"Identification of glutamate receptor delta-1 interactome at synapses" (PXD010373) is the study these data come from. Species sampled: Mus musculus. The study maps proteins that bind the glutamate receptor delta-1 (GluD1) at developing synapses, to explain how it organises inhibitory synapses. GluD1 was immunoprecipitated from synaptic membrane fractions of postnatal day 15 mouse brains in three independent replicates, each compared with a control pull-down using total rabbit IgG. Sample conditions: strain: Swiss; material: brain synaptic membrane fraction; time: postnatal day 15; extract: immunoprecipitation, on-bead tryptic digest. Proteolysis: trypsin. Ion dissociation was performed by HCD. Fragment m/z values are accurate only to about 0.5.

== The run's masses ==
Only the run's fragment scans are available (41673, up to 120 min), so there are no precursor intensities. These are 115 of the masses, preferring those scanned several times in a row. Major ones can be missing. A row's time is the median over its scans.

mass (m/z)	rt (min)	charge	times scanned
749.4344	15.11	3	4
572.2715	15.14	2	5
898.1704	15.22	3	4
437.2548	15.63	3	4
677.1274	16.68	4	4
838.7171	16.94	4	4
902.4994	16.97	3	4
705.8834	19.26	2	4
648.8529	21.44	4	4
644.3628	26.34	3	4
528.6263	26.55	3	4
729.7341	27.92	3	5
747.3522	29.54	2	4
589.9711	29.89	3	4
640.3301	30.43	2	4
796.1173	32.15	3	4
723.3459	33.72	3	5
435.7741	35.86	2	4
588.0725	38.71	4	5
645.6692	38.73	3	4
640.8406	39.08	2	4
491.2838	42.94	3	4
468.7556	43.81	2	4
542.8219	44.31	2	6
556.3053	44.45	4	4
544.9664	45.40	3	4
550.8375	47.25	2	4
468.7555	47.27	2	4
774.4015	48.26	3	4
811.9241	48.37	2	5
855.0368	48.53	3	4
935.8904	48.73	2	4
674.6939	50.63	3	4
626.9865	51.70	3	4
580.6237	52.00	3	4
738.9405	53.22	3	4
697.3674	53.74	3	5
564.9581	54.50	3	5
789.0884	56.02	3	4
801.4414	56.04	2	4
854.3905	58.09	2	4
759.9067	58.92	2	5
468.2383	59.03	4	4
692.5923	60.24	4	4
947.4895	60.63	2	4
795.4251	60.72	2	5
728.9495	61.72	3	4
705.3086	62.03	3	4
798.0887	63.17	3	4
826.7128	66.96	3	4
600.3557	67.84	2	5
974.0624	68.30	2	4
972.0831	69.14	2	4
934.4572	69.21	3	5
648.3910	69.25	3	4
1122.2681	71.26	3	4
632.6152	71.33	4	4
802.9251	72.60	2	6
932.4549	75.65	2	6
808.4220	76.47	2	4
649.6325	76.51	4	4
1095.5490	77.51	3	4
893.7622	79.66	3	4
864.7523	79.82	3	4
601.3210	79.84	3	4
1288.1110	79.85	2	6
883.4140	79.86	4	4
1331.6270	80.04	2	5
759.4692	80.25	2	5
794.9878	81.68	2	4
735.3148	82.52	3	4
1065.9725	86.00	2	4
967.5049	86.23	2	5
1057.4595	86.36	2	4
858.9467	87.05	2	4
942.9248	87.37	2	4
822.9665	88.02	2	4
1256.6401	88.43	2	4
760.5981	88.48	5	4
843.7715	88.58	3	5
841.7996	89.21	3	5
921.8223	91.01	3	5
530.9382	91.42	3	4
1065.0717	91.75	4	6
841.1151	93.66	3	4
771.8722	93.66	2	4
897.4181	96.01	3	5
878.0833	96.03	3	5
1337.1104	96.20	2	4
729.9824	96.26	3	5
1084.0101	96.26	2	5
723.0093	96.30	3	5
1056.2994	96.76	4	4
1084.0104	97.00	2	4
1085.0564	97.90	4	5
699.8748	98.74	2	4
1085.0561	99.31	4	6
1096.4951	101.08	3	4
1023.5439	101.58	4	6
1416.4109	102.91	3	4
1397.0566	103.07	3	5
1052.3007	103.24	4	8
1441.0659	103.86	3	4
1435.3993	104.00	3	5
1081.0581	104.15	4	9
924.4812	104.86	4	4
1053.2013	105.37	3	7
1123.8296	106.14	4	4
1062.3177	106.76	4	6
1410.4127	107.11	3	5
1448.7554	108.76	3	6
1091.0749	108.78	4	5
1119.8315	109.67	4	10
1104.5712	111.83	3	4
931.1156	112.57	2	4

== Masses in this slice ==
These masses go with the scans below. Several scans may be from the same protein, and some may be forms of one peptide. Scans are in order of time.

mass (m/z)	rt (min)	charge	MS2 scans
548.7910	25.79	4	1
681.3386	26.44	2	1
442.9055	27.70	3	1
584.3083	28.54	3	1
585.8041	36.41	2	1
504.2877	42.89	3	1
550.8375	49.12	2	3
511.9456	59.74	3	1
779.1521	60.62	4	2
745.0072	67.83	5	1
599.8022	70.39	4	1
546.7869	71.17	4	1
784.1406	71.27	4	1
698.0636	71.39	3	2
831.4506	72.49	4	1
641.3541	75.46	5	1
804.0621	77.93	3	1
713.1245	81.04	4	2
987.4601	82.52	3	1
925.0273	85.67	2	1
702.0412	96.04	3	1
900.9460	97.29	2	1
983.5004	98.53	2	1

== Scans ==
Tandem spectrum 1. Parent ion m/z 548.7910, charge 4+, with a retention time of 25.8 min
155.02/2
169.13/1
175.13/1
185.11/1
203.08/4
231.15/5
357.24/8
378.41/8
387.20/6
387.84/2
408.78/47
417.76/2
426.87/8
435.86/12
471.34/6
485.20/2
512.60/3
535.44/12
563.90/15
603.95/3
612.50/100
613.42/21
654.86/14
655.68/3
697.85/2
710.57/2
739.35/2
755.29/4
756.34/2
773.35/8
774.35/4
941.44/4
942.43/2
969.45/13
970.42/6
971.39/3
Interpreted peaks:
y1	175.13
a2	203.08
b2	231.15
y10+++	357.24
b7++	387.20
y12+++	408.78
b8-H2O++	426.87
b8++ or y13-H2O+++	435.86
b9++	485.20
y10++	535.44
y11++	563.90
y12++	612.50
y19+++	654.86
y20+++	697.85
b7-H2O	755.29
b7-H2O M+1	756.34
b7	773.35
b7 M+1	774.35
a9	941.44
b9	969.45
b9 M+1	970.42
Candidate: TEEVRASPVPGPGTPTRTPSR
Confidence: highly likely, 90%

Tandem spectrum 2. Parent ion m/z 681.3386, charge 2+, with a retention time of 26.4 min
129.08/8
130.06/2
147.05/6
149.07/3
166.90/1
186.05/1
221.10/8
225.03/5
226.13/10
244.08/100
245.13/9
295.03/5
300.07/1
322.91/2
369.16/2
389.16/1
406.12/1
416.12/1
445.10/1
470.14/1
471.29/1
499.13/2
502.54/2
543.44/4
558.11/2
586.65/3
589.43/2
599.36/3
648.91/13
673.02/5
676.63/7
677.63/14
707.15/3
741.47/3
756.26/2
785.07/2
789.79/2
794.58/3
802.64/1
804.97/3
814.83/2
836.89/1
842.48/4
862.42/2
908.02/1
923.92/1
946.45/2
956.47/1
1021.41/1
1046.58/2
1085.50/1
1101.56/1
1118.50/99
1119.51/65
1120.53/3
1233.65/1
Interpreted peaks:
y1-H2O	129.08
y1	147.05
y2-H2O	226.13
y2	244.08
y10++	543.44
y6	558.11
b10	1118.50
b10 M+1	1119.51
Candidate: FEELERAAGDPK
Confidence: almost certain, 99%

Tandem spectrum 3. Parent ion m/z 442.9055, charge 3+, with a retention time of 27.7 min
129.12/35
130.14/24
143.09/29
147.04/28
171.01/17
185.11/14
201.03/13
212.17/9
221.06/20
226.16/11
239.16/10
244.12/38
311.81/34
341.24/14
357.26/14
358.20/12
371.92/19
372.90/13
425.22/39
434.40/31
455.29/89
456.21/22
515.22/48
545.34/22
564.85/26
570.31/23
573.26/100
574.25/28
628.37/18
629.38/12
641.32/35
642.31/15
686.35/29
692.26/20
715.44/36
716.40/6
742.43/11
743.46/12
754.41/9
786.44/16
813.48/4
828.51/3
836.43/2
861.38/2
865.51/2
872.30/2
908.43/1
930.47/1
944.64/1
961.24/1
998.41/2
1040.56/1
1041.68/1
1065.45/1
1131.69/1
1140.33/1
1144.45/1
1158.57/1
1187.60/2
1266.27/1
Interpreted peaks:
a1 or y1-H2O	129.12
y1	147.04
y2-H2O or b2-H2O	226.16
y2 or b2	244.12
y3-NH3	341.24
b3	357.26
y3	358.20
y4	455.29
y4 M+1	456.21
a5	545.34
y5	570.31
b5	573.26
b5 M+1	574.25
y6	641.32
y6 M+1	642.31
b6	686.35
y7	754.41
b8	872.30
Candidate: RSLSELADPNPK
Confidence: almost certain, 99%

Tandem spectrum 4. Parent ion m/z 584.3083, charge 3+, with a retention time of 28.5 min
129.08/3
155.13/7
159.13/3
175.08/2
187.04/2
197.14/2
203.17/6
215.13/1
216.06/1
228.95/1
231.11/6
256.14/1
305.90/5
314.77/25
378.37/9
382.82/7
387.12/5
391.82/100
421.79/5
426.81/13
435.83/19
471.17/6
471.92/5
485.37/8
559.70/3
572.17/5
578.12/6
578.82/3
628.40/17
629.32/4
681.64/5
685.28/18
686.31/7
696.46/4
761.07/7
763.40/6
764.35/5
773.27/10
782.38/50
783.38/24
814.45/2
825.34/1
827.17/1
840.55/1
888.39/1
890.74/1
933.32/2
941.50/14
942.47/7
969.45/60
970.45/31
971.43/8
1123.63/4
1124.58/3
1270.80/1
Relative to scan 1, this peptide measures about 441.23 Da lighter. The peaks in common include scan 1's b2, b7, b7++, b9, b9++ and y1. Shifted by that mass, divided by the ion's charge: scan 1's y10++ to 314.77 (y6++ here), y12++ to 391.82 (y8++ here).
Interpreted peaks:
y1	175.08
y3++	187.04
a2	203.17
b2	231.11
y6++	314.77
b7-H2O++	378.37
y8-H2O++	382.82
b7++	387.12
y8++	391.82
b8-H2O++	426.81
b8++	435.83
b9++	485.37
y6	628.40
y6 M+1	629.32
y7	685.28
y14++	696.46
y15++	761.07
b7	773.27
y8	782.38
y8 M+1	783.38
a9	941.50
b9	969.45
b9 M+1	970.45
b11	1123.63
b11 M+1	1124.58
Candidate: TEEVRASPVPGPGTPTR
Confidence: almost certain, 99%

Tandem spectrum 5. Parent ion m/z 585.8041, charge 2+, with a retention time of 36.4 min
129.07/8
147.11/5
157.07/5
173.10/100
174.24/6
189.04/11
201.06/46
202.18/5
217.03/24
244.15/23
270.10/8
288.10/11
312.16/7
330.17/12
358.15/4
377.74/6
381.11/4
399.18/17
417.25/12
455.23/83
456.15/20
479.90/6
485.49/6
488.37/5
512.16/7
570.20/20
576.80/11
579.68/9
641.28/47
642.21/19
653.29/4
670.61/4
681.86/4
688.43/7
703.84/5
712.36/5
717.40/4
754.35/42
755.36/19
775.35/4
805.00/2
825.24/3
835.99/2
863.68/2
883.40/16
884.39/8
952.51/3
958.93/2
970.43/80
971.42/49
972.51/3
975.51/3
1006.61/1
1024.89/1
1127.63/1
Compared with scan 3, the neutral mass is about 156.10 Da lighter. Shared peaks include scan 3's y1, y3, y4, y5, y6 and y7. Shifted by that mass: scan 3's b3 to 201.06 (b2 here), b5 to 417.25 (b4 here).
Interpreted peaks:
y1-H2O	129.07
y1	147.11
a2	173.10
b2	201.06
y2	244.15
b3-H2O	270.10
b3	288.10
y6-H2O++	312.16
y3	358.15
y7++	377.74
b4-H2O	399.18
b4	417.25
y4	455.23
y4 M+1	456.15
b5-H2O	512.16
y5	570.20
p-H2O++	576.80
y6	641.28
y6 M+1	642.21
y7	754.35
y7 M+1	755.36
y8	883.40
y8 M+1	884.39
y9-H2O	952.51
y9	970.43
y9 M+1	971.42
Candidate: SLSELADPNPK
Confidence: almost certain, 99%

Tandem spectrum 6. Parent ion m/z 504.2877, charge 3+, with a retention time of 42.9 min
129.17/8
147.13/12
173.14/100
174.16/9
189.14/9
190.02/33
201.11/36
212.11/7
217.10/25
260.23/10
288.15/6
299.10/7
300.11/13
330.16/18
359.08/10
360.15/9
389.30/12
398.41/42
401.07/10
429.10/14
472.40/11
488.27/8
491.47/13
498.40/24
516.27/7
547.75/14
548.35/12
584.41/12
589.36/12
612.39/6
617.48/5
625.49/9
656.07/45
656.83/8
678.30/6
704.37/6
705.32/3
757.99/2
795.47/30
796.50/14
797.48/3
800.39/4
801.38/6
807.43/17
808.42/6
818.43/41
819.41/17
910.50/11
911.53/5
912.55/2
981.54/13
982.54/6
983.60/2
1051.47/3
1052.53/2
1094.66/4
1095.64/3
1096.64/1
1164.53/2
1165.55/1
Relative to scan 5, this peptide measures about 340.25 Da heavier. Recurring here: that scan's b2, b3 and y1. Moved by the same mass: scan 5's y2 to 584.41 (y5 here), y4 to 795.47 (y7 here), y5 to 910.50 (y8 here), y6 to 981.54 (y9 here), y7 to 1094.66 (y10 here).
Interpreted peaks:
y1-H2O	129.17
y1	147.13
a2	173.14
b2	201.11
y2	260.23
b3	288.15
b7++ or y3	359.08
y7++	398.41
y9++	491.47
p-H2O+++	498.40
y10++	547.75
y5	584.41
y11++	612.39
b12-H2O++	617.48
y12++	656.07
y7	795.47
y7 M+1	796.50
y8	910.50
y8 M+1	911.53
y9	981.54
y9 M+1	982.54
y10	1094.66
y10 M+1	1095.64
Candidate: SLSELADPNPKVIK
Confidence: almost certain, 99%

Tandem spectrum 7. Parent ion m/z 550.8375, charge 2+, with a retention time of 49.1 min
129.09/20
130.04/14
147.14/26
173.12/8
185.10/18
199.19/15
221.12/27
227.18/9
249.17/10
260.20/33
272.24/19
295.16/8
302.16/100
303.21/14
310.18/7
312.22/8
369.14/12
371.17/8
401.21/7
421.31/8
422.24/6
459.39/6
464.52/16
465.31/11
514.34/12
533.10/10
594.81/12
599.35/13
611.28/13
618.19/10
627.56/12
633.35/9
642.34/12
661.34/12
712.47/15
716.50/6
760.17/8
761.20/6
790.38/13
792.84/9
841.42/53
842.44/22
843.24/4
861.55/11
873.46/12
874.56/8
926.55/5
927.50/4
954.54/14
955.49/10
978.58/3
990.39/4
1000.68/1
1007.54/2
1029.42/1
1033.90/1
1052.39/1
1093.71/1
Interpreted peaks:
y1-H2O	129.09
y1	147.14
a2	173.12
y2	260.20
b3	272.24
y3-NH3	371.17
b8++	421.31
y4	459.39
b5	514.34
b6	642.34
y6	716.50
b8	841.42
b8 M+1	842.44
a9	926.55
b9	954.54
b9 M+1	955.49
Candidate: ISAIEKAQLK
Confidence: more likely than not, 75%

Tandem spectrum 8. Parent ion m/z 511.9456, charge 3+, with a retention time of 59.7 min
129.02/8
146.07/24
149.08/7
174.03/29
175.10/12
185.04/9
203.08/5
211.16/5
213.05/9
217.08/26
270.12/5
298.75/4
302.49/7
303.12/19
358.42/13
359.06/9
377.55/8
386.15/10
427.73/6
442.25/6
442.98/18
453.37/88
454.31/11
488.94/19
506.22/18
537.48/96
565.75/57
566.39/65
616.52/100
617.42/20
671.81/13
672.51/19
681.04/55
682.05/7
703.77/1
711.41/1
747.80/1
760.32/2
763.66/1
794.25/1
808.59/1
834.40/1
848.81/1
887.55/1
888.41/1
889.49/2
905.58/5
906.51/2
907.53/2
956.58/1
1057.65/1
Interpreted peaks:
a1	146.07
b1	174.03
y7+++	270.12
y5++	298.75
y8+++	302.49
b2	303.12
y11+++	377.55
b3-H2O	386.15
y8++	453.37
y9++	488.94
p-H2O+++	506.22
y10++	537.48
y11++	565.75
y12++	616.52
y13++	681.04
y7	808.59
y8	905.58
y8 M+1	906.51
Candidate: (ac)-METGPAPLVAPPRR
Confidence: almost certain, 99%

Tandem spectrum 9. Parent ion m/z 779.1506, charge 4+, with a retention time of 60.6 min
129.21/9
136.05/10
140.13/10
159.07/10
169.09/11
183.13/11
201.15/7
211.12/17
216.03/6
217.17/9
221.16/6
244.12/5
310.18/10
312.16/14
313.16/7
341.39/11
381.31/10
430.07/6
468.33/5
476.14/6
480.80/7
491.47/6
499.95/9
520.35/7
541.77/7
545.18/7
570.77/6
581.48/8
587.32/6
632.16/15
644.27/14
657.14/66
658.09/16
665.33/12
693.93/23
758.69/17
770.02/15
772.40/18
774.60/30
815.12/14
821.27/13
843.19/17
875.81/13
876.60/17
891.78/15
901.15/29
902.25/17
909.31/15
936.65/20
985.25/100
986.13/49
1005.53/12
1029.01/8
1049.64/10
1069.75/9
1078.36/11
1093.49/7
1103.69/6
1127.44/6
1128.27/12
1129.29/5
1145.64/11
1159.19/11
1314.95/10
Interpreted peaks:
b2	217.17
y3	381.31
b10++	480.80
b6	545.18
b7	644.27
y19+++	657.14
y13++ or y20-H2O+++	693.93
y14++	758.69
p-H2O++++	774.60
y15++	815.12
y17++	901.15
y18++	936.65
y19++	985.25
b12-H2O	1127.44
y22++	1128.27
b12	1145.64
Candidate: TDSSGPVSQTGQPAGDLELAPSRLSPALPHK
Confidence: highly likely, 90%

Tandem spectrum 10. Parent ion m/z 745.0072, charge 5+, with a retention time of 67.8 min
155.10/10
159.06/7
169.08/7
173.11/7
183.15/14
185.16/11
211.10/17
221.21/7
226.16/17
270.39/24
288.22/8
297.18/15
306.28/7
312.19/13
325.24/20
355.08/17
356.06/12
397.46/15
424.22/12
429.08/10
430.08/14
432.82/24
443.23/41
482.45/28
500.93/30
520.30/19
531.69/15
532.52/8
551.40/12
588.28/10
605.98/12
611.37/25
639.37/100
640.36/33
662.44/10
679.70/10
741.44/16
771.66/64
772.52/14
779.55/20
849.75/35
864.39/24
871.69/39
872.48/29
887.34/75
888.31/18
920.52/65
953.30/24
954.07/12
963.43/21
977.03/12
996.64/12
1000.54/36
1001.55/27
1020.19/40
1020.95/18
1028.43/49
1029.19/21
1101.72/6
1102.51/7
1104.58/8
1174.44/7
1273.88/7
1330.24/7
Interpreted peaks:
b2-NH3	211.10
y2	288.22
b3-H2O	297.18
b9++	397.46
b10++	432.82
b5	443.23
b11++	482.45
y9++	500.93
b12++	531.69
y10++	551.40
a7	611.37
b7	639.37
b7 M+1	640.36
p-H2O^5	741.44
y15++	779.55
y25+++	849.75
b10	864.39
y17++	871.69
y26+++	887.34
y27+++	920.52
y28+++	953.30
b11	963.43
y29+++	977.03
y9	1000.54
y9 M+1	1001.55
y20++	1020.19
y31+++	1028.43
y10	1101.72
b35+++	1102.51
y25++	1273.88
y26++	1330.24
Candidate: RASAGPVPGAVVIAEGLHPSLPSPTGNSTPLGTSKEIR
Confidence: highly likely, 90%

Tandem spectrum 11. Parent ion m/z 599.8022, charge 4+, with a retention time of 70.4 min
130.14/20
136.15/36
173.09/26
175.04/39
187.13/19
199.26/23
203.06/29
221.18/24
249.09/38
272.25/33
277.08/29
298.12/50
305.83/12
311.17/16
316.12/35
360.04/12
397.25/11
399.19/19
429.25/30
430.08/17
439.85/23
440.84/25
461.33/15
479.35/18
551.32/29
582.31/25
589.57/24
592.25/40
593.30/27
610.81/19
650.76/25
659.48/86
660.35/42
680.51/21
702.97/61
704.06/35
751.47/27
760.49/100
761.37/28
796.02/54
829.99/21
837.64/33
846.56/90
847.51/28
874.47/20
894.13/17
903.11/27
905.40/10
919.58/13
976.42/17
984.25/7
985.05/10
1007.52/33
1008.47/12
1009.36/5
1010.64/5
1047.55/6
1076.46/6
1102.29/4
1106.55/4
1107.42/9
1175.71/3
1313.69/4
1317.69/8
Interpreted peaks:
y1-NH3	130.14
immonium Y	136.15
a2	175.04
b2	203.06
b3-H2O	298.12
b3	316.12
y3	399.19
b4	429.25
b5	592.25
y10++	610.81
y11++	659.48
y12++	702.97
y13-H2O++	751.47
y13++	760.49
y14++	796.02
y15++	846.56
y16-H2O++	894.13
y16++	903.11
y8	1007.52
y8 M+1	1008.47
y9	1106.55
y11	1317.69
Candidate: DSIIYLTADSPNVMTTFKHDK
Confidence: almost certain, 99%

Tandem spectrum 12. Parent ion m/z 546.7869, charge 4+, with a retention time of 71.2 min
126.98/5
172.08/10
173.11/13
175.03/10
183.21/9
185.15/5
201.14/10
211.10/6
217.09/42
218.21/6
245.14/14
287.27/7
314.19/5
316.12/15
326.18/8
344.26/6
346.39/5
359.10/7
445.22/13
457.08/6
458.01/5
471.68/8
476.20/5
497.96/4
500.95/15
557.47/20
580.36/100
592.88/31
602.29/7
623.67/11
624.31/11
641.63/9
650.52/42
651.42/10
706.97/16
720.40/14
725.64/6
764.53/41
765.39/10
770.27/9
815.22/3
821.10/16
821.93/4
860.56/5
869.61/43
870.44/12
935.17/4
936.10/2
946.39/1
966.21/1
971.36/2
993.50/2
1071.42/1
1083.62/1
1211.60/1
Interpreted peaks:
y1	175.03
a2	217.09
b2	245.14
b3	316.12
y5++	344.26
y12+++	471.68
b9++ or y8++	500.95
y9++	557.47
y15+++	580.36
y10++ or b11++	592.88
y16+++	623.67
y11++	650.52
y12++	706.97
y13++	764.53
y14++	821.10
y15-H2O++	860.56
y15++	869.61
y16++	935.17
b10	1071.42
Candidate: MLAMPLDLDALSPEERRAR
Confidence: almost certain, 99%

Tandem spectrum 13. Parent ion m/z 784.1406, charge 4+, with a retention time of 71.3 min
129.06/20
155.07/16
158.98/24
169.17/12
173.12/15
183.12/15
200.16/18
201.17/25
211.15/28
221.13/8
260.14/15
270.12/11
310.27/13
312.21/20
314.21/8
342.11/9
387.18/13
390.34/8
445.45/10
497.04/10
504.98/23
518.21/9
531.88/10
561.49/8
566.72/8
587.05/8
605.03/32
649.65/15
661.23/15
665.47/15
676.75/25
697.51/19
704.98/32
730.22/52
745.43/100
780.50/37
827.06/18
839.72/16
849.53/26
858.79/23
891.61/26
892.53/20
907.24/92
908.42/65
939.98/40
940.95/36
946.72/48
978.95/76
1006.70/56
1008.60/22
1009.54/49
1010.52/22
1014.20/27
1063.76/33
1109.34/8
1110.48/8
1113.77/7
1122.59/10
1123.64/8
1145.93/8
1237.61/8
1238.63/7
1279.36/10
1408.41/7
Interpreted peaks:
b2	129.06
b3	200.16
y2	260.14
y4	518.21
y5	665.47
y6	780.50
b18-H2O++	827.06
b20-H2O++	939.98
y26+++	946.72
y27+++	978.95
b21++	1006.70
y8	1009.54
y8 M+1	1010.52
b23++	1113.77
y9	1122.59
y9 M+1	1123.64
y10	1237.61
y10 M+1	1238.63
Candidate: GAAPPPAASGHRELALSSPEDLTQDFEELK
Confidence: highly likely, 90%

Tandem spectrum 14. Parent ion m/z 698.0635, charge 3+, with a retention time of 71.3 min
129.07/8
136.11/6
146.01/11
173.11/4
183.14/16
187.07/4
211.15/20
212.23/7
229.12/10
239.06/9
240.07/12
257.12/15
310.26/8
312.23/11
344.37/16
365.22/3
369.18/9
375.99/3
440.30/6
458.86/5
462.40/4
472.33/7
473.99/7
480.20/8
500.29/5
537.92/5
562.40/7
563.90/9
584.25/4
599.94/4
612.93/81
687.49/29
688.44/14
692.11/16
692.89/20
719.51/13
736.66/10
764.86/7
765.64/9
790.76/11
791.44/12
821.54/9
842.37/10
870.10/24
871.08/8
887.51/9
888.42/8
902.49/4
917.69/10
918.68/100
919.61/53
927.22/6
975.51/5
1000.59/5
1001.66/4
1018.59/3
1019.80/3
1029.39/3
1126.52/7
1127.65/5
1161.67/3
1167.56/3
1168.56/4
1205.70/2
Interpreted peaks:
a2	229.12
b2-H2O	239.06
b2-NH3	240.07
b2	257.12
y6++	344.37
b11-H2O++	537.92
y18+++	612.93
y6	687.49
y6 M+1	688.44
p-H2O+++	692.11
y14++	736.66
y15++	764.86
y16++	821.54
y17++	870.10
y8	887.51
y18++	918.68
y9	1000.59
y9 M+1	1001.66
b12	1205.70
Candidate: QQPPLGPSSSLLSLPSLKSR
Confidence: highly likely, 90%

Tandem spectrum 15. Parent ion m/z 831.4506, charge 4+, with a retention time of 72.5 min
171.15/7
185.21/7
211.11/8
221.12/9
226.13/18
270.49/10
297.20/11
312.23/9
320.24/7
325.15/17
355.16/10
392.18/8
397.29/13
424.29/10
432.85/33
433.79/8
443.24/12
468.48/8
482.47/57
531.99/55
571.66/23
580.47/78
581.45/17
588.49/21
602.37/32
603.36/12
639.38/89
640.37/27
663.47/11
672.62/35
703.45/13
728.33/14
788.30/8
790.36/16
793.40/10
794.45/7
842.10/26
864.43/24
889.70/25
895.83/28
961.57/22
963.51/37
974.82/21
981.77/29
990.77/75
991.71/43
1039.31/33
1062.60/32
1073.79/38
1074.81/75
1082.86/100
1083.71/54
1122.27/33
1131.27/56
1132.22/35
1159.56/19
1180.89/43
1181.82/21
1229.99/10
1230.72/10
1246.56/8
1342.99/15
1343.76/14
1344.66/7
Relative to scan 10, the neutral mass is about 398.23 Da lighter. Shared peaks include scan 10's b5, b7, b9++, b10, b10++, b11 and b11++. Moved by the same mass, divided by the ion's charge: scan 10's y9 to 602.37 (y6 here), y10 to 703.45 (y7 here), y15++ to 580.47 (y12++ here), y17++ to 672.62 (y14++ here), y25++ to 1074.81 (y22++ here).
Interpreted peaks:
b2-NH3	211.11
b3-H2O	297.20
b7++	320.24
y4	392.18
b9++	397.29
b10++	432.85
b5	443.24
b11++	482.47
b12++ or y11++	531.99
y12++	580.47
b13++	588.49
y6	602.37
y6 M+1	603.36
b7	639.38
b7 M+1	640.37
y14++	672.62
y7	703.45
b25+++	788.30
y8	790.36
b9	793.40
b18++	842.10
b10	864.43
y18++	889.70
y28+++	895.83
y10	961.57
b11	963.51
y20++	974.82
b21-H2O++	981.77
b21++	990.77
b22++ or y21++	1039.31
y11 or b12	1062.60
y22++	1074.81
b23++	1082.86
b24-H2O++ or y23-H2O++	1122.27
y23++ or b24++	1131.27
y12	1159.56
y24++	1180.89
y25++	1229.99
y13	1246.56
y28++	1342.99
Candidate: RASAGPVPGAVVIAEGLHPSLPSPTGNSTPLGTSK
Confidence: almost certain, 99%

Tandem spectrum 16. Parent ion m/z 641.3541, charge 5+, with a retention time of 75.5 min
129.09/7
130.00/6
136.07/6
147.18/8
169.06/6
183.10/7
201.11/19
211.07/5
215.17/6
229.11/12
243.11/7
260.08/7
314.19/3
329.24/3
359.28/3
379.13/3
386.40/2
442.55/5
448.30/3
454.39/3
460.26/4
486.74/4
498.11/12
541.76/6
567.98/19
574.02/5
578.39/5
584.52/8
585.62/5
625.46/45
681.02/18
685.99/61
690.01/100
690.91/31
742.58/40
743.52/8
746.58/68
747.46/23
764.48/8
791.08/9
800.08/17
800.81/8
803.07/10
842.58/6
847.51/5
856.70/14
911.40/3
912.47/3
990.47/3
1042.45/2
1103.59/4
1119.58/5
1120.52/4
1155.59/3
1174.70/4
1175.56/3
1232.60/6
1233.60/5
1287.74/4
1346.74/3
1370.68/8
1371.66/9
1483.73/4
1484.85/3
Interpreted peaks:
y1-H2O	129.09
y1	147.18
a2	201.11
b2-H2O	211.07
b2	229.11
y2-NH3	243.11
y2	260.08
y3	359.28
b8++	454.39
y8++	460.26
b9++	498.11
y10++	567.98
y11++	625.46
y12-H2O++	681.02
y12++	690.01
y13++	746.58
b14++	764.48
b15-H2O++	791.08
b15++	800.08
y14++	803.07
b16-H2O++	847.51
b16++	856.70
y11-NH3	1232.60
y11-NH3 M+1	1233.60
Candidate: EVPVKEKPSFELSGALLEDTNTFRGVVIK
Confidence: almost certain, 99%

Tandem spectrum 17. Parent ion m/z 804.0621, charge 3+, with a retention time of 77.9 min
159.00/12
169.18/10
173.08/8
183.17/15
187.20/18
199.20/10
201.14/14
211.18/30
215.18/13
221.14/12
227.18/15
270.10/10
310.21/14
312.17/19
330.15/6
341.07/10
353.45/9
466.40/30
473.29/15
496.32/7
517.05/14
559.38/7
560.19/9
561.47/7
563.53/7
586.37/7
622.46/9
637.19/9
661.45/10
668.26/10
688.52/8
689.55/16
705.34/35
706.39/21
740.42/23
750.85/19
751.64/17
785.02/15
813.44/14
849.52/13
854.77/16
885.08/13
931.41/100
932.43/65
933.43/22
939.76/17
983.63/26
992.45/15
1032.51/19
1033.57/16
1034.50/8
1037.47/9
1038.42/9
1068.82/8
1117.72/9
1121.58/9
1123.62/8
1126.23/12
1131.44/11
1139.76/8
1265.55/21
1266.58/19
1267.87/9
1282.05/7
Interpreted peaks:
a2	159.00
b2	187.20
y2	310.21
y9++	466.40
y7	705.34
y7 M+1	706.39
b16++	740.42
y9	931.41
y9 M+1	932.43
y19++	983.63
b22-H2O++	992.45
y10	1032.51
y10 M+1	1033.57
b12	1037.47
b24-H2O++	1123.62
b14	1265.55
b14 M+1	1266.58
Candidate: VSGGSGSSSSPFLDLTPEPGAAVYK
Confidence: highly likely, 90%

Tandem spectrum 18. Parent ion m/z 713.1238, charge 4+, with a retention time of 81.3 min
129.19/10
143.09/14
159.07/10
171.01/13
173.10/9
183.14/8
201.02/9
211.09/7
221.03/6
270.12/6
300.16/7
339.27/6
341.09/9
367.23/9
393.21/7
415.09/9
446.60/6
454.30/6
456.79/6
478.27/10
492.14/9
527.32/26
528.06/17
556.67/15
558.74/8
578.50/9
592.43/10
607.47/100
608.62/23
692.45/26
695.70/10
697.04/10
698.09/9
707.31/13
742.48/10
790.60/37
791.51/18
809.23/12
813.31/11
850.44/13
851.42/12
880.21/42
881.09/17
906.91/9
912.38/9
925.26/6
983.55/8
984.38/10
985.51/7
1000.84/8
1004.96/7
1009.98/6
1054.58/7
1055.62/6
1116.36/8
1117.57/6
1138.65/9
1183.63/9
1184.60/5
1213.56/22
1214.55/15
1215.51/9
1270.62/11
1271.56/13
Interpreted peaks:
a2	143.09
immonium W	159.07
b2	171.01
b3	300.16
b8++	492.14
b5 or b9++	528.06
y9++	558.74
b10++	592.43
y10++	607.47
y12++	692.45
y14++	790.60
b17-H2O++	906.91
b8	983.55
b9	1054.58
b9 M+1	1055.62
y9	1116.36
b10	1183.63
b10 M+1	1184.60
y10	1213.56
y10 M+1	1214.55
b11	1270.62
Candidate: GLEVERWLAESPVGLPPEEEDKLTR
Confidence: almost certain, 99%

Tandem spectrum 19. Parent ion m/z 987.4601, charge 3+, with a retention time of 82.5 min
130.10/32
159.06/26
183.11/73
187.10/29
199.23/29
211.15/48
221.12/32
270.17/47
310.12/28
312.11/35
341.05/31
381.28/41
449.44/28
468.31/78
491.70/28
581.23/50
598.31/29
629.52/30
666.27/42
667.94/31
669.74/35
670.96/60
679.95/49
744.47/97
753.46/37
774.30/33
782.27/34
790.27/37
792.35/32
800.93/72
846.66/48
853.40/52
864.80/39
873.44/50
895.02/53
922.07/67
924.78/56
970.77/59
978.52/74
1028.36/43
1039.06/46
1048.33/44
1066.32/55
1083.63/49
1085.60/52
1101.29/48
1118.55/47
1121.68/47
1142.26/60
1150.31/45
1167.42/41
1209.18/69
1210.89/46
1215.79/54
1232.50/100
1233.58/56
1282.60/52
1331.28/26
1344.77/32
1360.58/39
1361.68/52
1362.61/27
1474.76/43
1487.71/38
Interpreted peaks:
a2	199.23
y3	381.28
y4	468.31
y5	581.23
b11++	629.52
b12++	679.95
y6 or b13++	744.47
b14++	800.93
b15++	864.80
y7	873.44
b16++	922.07
y9	1118.55
y10	1232.50
y10 M+1	1233.58
y11	1360.58
b13	1487.71
Candidate: LLDRNQDATDDTELQNMNEYLSSFK
Confidence: almost certain, 99%

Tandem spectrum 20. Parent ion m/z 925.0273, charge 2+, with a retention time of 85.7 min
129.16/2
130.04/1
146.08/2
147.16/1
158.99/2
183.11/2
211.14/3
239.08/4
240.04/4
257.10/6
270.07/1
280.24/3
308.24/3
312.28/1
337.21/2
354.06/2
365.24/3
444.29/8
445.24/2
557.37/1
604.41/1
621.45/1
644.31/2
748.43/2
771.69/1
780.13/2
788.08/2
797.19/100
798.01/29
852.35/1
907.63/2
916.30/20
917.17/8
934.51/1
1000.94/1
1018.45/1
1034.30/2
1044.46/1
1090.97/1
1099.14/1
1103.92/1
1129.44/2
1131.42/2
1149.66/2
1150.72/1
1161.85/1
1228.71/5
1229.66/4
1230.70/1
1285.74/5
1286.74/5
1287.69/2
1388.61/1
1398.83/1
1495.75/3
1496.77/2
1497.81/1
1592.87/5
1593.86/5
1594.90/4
Against scan 14, the neutral mass is about 243.13 Da lighter. Recurring here: scan 14's b2. Shifted by that mass, divided by the ion's charge: scan 14's y6 to 444.29 (y4 here), y8 to 644.31 (y6 here), y18++ to 797.19 (y16++ here).
Interpreted peaks:
b2-H2O	239.08
b2	257.10
y4	444.29
y4 M+1	445.24
y5	557.37
y6	644.31
y16++	797.19
p-H2O++	916.30
y12	1228.71
y12 M+1	1229.66
y13	1285.74
y13 M+1	1286.74
y15	1495.75
y15 M+1	1496.77
y16	1592.87
y16 M+1	1593.86
Candidate: QQPPLGPSSSLLSLPSLK
Confidence: almost certain, 99%

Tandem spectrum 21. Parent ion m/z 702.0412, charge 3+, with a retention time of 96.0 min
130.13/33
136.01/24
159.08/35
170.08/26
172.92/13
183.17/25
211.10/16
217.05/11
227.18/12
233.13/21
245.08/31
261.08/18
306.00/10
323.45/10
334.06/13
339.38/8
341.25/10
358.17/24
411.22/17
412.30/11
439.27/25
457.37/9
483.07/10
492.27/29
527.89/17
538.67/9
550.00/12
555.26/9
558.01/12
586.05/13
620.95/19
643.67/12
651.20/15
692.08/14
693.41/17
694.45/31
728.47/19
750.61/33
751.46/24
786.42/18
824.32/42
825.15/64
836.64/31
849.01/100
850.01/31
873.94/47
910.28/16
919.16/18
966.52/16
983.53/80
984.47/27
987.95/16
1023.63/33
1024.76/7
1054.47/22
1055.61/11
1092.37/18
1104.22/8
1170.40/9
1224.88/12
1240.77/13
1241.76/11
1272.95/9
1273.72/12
Interpreted peaks:
y1-NH3	130.13
immonium W	159.08
a2 or y2-NH3	217.05
b2	245.08
b3	358.17
b4-H2O	439.27
y9++	492.27
y10++	527.89
y5-NH3	555.26
y11++ or y16+++	620.95
y12++	694.45
y13++	750.61
y14++	824.32
y15++	873.94
y9	983.53
y9 M+1	984.47
y17++	987.95
y10	1054.47
y10 M+1	1055.61
y11	1240.77
y11 M+1	1241.76
Candidate: EDLVFIFWAPENAPLKSK
Confidence: almost certain, 99%

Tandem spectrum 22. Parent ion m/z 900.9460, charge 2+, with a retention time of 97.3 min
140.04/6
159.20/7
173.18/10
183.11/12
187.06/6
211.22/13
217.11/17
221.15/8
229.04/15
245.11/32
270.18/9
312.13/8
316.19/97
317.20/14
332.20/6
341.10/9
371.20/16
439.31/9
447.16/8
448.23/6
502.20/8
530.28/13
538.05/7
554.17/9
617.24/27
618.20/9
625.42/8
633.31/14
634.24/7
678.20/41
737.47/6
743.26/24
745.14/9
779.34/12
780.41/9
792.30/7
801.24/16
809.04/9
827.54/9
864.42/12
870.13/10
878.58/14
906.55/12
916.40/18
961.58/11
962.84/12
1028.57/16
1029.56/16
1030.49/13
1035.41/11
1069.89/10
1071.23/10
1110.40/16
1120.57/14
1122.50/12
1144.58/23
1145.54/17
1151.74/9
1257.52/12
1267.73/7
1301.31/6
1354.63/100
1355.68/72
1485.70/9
Compared with scan 12, the neutral mass is about 383.24 Da lighter. Recurring here: that scan's b2 and b3. Shifted by that mass, divided by the ion's charge: that scan's y15++ to 678.20 (y12++ here), y16++ to 743.26 (y13++ here).
Interpreted peaks:
a2	217.11
b2	245.11
b3	316.19
b4	447.16
y4	530.28
y5	617.24
y5 M+1	618.20
y12++	678.20
y13++	743.26
y14++	779.34
y8	916.40
y9	1029.56
y9 M+1	1030.49
y10	1144.58
y10 M+1	1145.54
y11	1257.52
y12	1354.63
y12 M+1	1355.68
y13	1485.70
Candidate: MLAMPLDLDALSPEER
Confidence: almost certain, 99%

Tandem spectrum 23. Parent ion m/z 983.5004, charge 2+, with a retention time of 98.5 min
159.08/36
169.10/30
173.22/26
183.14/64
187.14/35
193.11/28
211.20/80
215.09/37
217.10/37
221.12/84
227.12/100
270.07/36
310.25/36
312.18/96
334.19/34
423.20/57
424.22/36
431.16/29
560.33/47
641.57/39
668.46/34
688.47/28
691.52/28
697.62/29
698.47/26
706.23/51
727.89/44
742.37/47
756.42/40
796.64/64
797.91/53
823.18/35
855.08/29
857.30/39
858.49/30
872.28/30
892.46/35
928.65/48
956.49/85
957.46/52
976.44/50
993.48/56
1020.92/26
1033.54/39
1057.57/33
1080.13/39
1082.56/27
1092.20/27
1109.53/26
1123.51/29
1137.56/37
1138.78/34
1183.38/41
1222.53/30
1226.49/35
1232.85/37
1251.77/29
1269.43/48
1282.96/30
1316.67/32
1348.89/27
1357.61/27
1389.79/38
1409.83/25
Interpreted peaks: none made
Candidate: no reliable match

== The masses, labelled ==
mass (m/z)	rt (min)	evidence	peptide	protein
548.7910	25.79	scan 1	TEEVRASPVPGPGTPTRTPSR	Tbc1d10b
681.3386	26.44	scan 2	FEELERAAGDPK	Tbc1d10b
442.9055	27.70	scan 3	RSLSELADPNPK	Psd
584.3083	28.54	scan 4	TEEVRASPVPGPGTPTR	Tbc1d10b
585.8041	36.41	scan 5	SLSELADPNPK	Psd
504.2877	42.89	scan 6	SLSELADPNPKVIK	Psd
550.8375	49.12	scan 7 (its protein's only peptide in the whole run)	ISAIEKAQLK (uncertain)	Ankhd1, if the peptide is right (rests on one peptide)
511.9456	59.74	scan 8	(ac)-METGPAPLVAPPRR	Tbc1d10b
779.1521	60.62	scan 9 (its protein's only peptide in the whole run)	TDSSGPVSQTGQPAGDLELAPSRLSPALPHK	Arhgef26 (rests on one peptide)
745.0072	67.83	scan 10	RASAGPVPGAVVIAEGLHPSLPSPTGNSTPLGTSKEIR	Tbc1d10b
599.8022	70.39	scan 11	DSIIYLTADSPNVMTTFKHDK	Trmt10c
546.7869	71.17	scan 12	MLAMPLDLDALSPEERRAR	Mrpl55
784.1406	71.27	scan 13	GAAPPPAASGHRELALSSPEDLTQDFEELK	Map1a
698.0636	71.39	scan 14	QQPPLGPSSSLLSLPSLKSR	Tbc1d10b
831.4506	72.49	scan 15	RASAGPVPGAVVIAEGLHPSLPSPTGNSTPLGTSK	Tbc1d10b
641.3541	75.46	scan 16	EVPVKEKPSFELSGALLEDTNTFRGVVIK	Snip1
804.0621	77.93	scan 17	VSGGSGSSSSPFLDLTPEPGAAVYK	Psd
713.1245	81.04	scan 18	GLEVERWLAESPVGLPPEEEDKLTR	Map1a
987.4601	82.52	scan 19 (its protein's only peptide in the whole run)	LLDRNQDATDDTELQNMNEYLSSFK	Chd5 (rests on one peptide)
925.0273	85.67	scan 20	QQPPLGPSSSLLSLPSLK	Tbc1d10b
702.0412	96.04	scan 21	EDLVFIFWAPENAPLKSK	Cfl1
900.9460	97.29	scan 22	MLAMPLDLDALSPEER	Mrpl55
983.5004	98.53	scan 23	unlabelled	-

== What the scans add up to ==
- Scans 1, 2, 4, 8, 10, 14, 15 and 20: 8 peptides of TBC1 domain family member 10B (Tbc1d10b, Q8BHL3). These scans cover residues 1-14, 123-143, 373-384, 635-654 and 671-708 of its 798 residues.
- Scans 3, 5, 6 and 17: 4 peptides of PH and SEC7 domain-containing protein 1 (Psd, Q5DTT2). These scans cover residues 719-733 and 735-759 of its 1024 residues.
- Scans 12 and 22: 2 peptides of Large ribosomal subunit protein mL55 (Mrpl55, Q9CZ83). These scans cover residues 73-91 of its 127 residues.
- Scans 13 and 18: 2 peptides of Microtubule-associated protein 1A (Map1a, Q9QYR6). These scans cover residues 510-539 and 1737-1761 of its 2776 residues.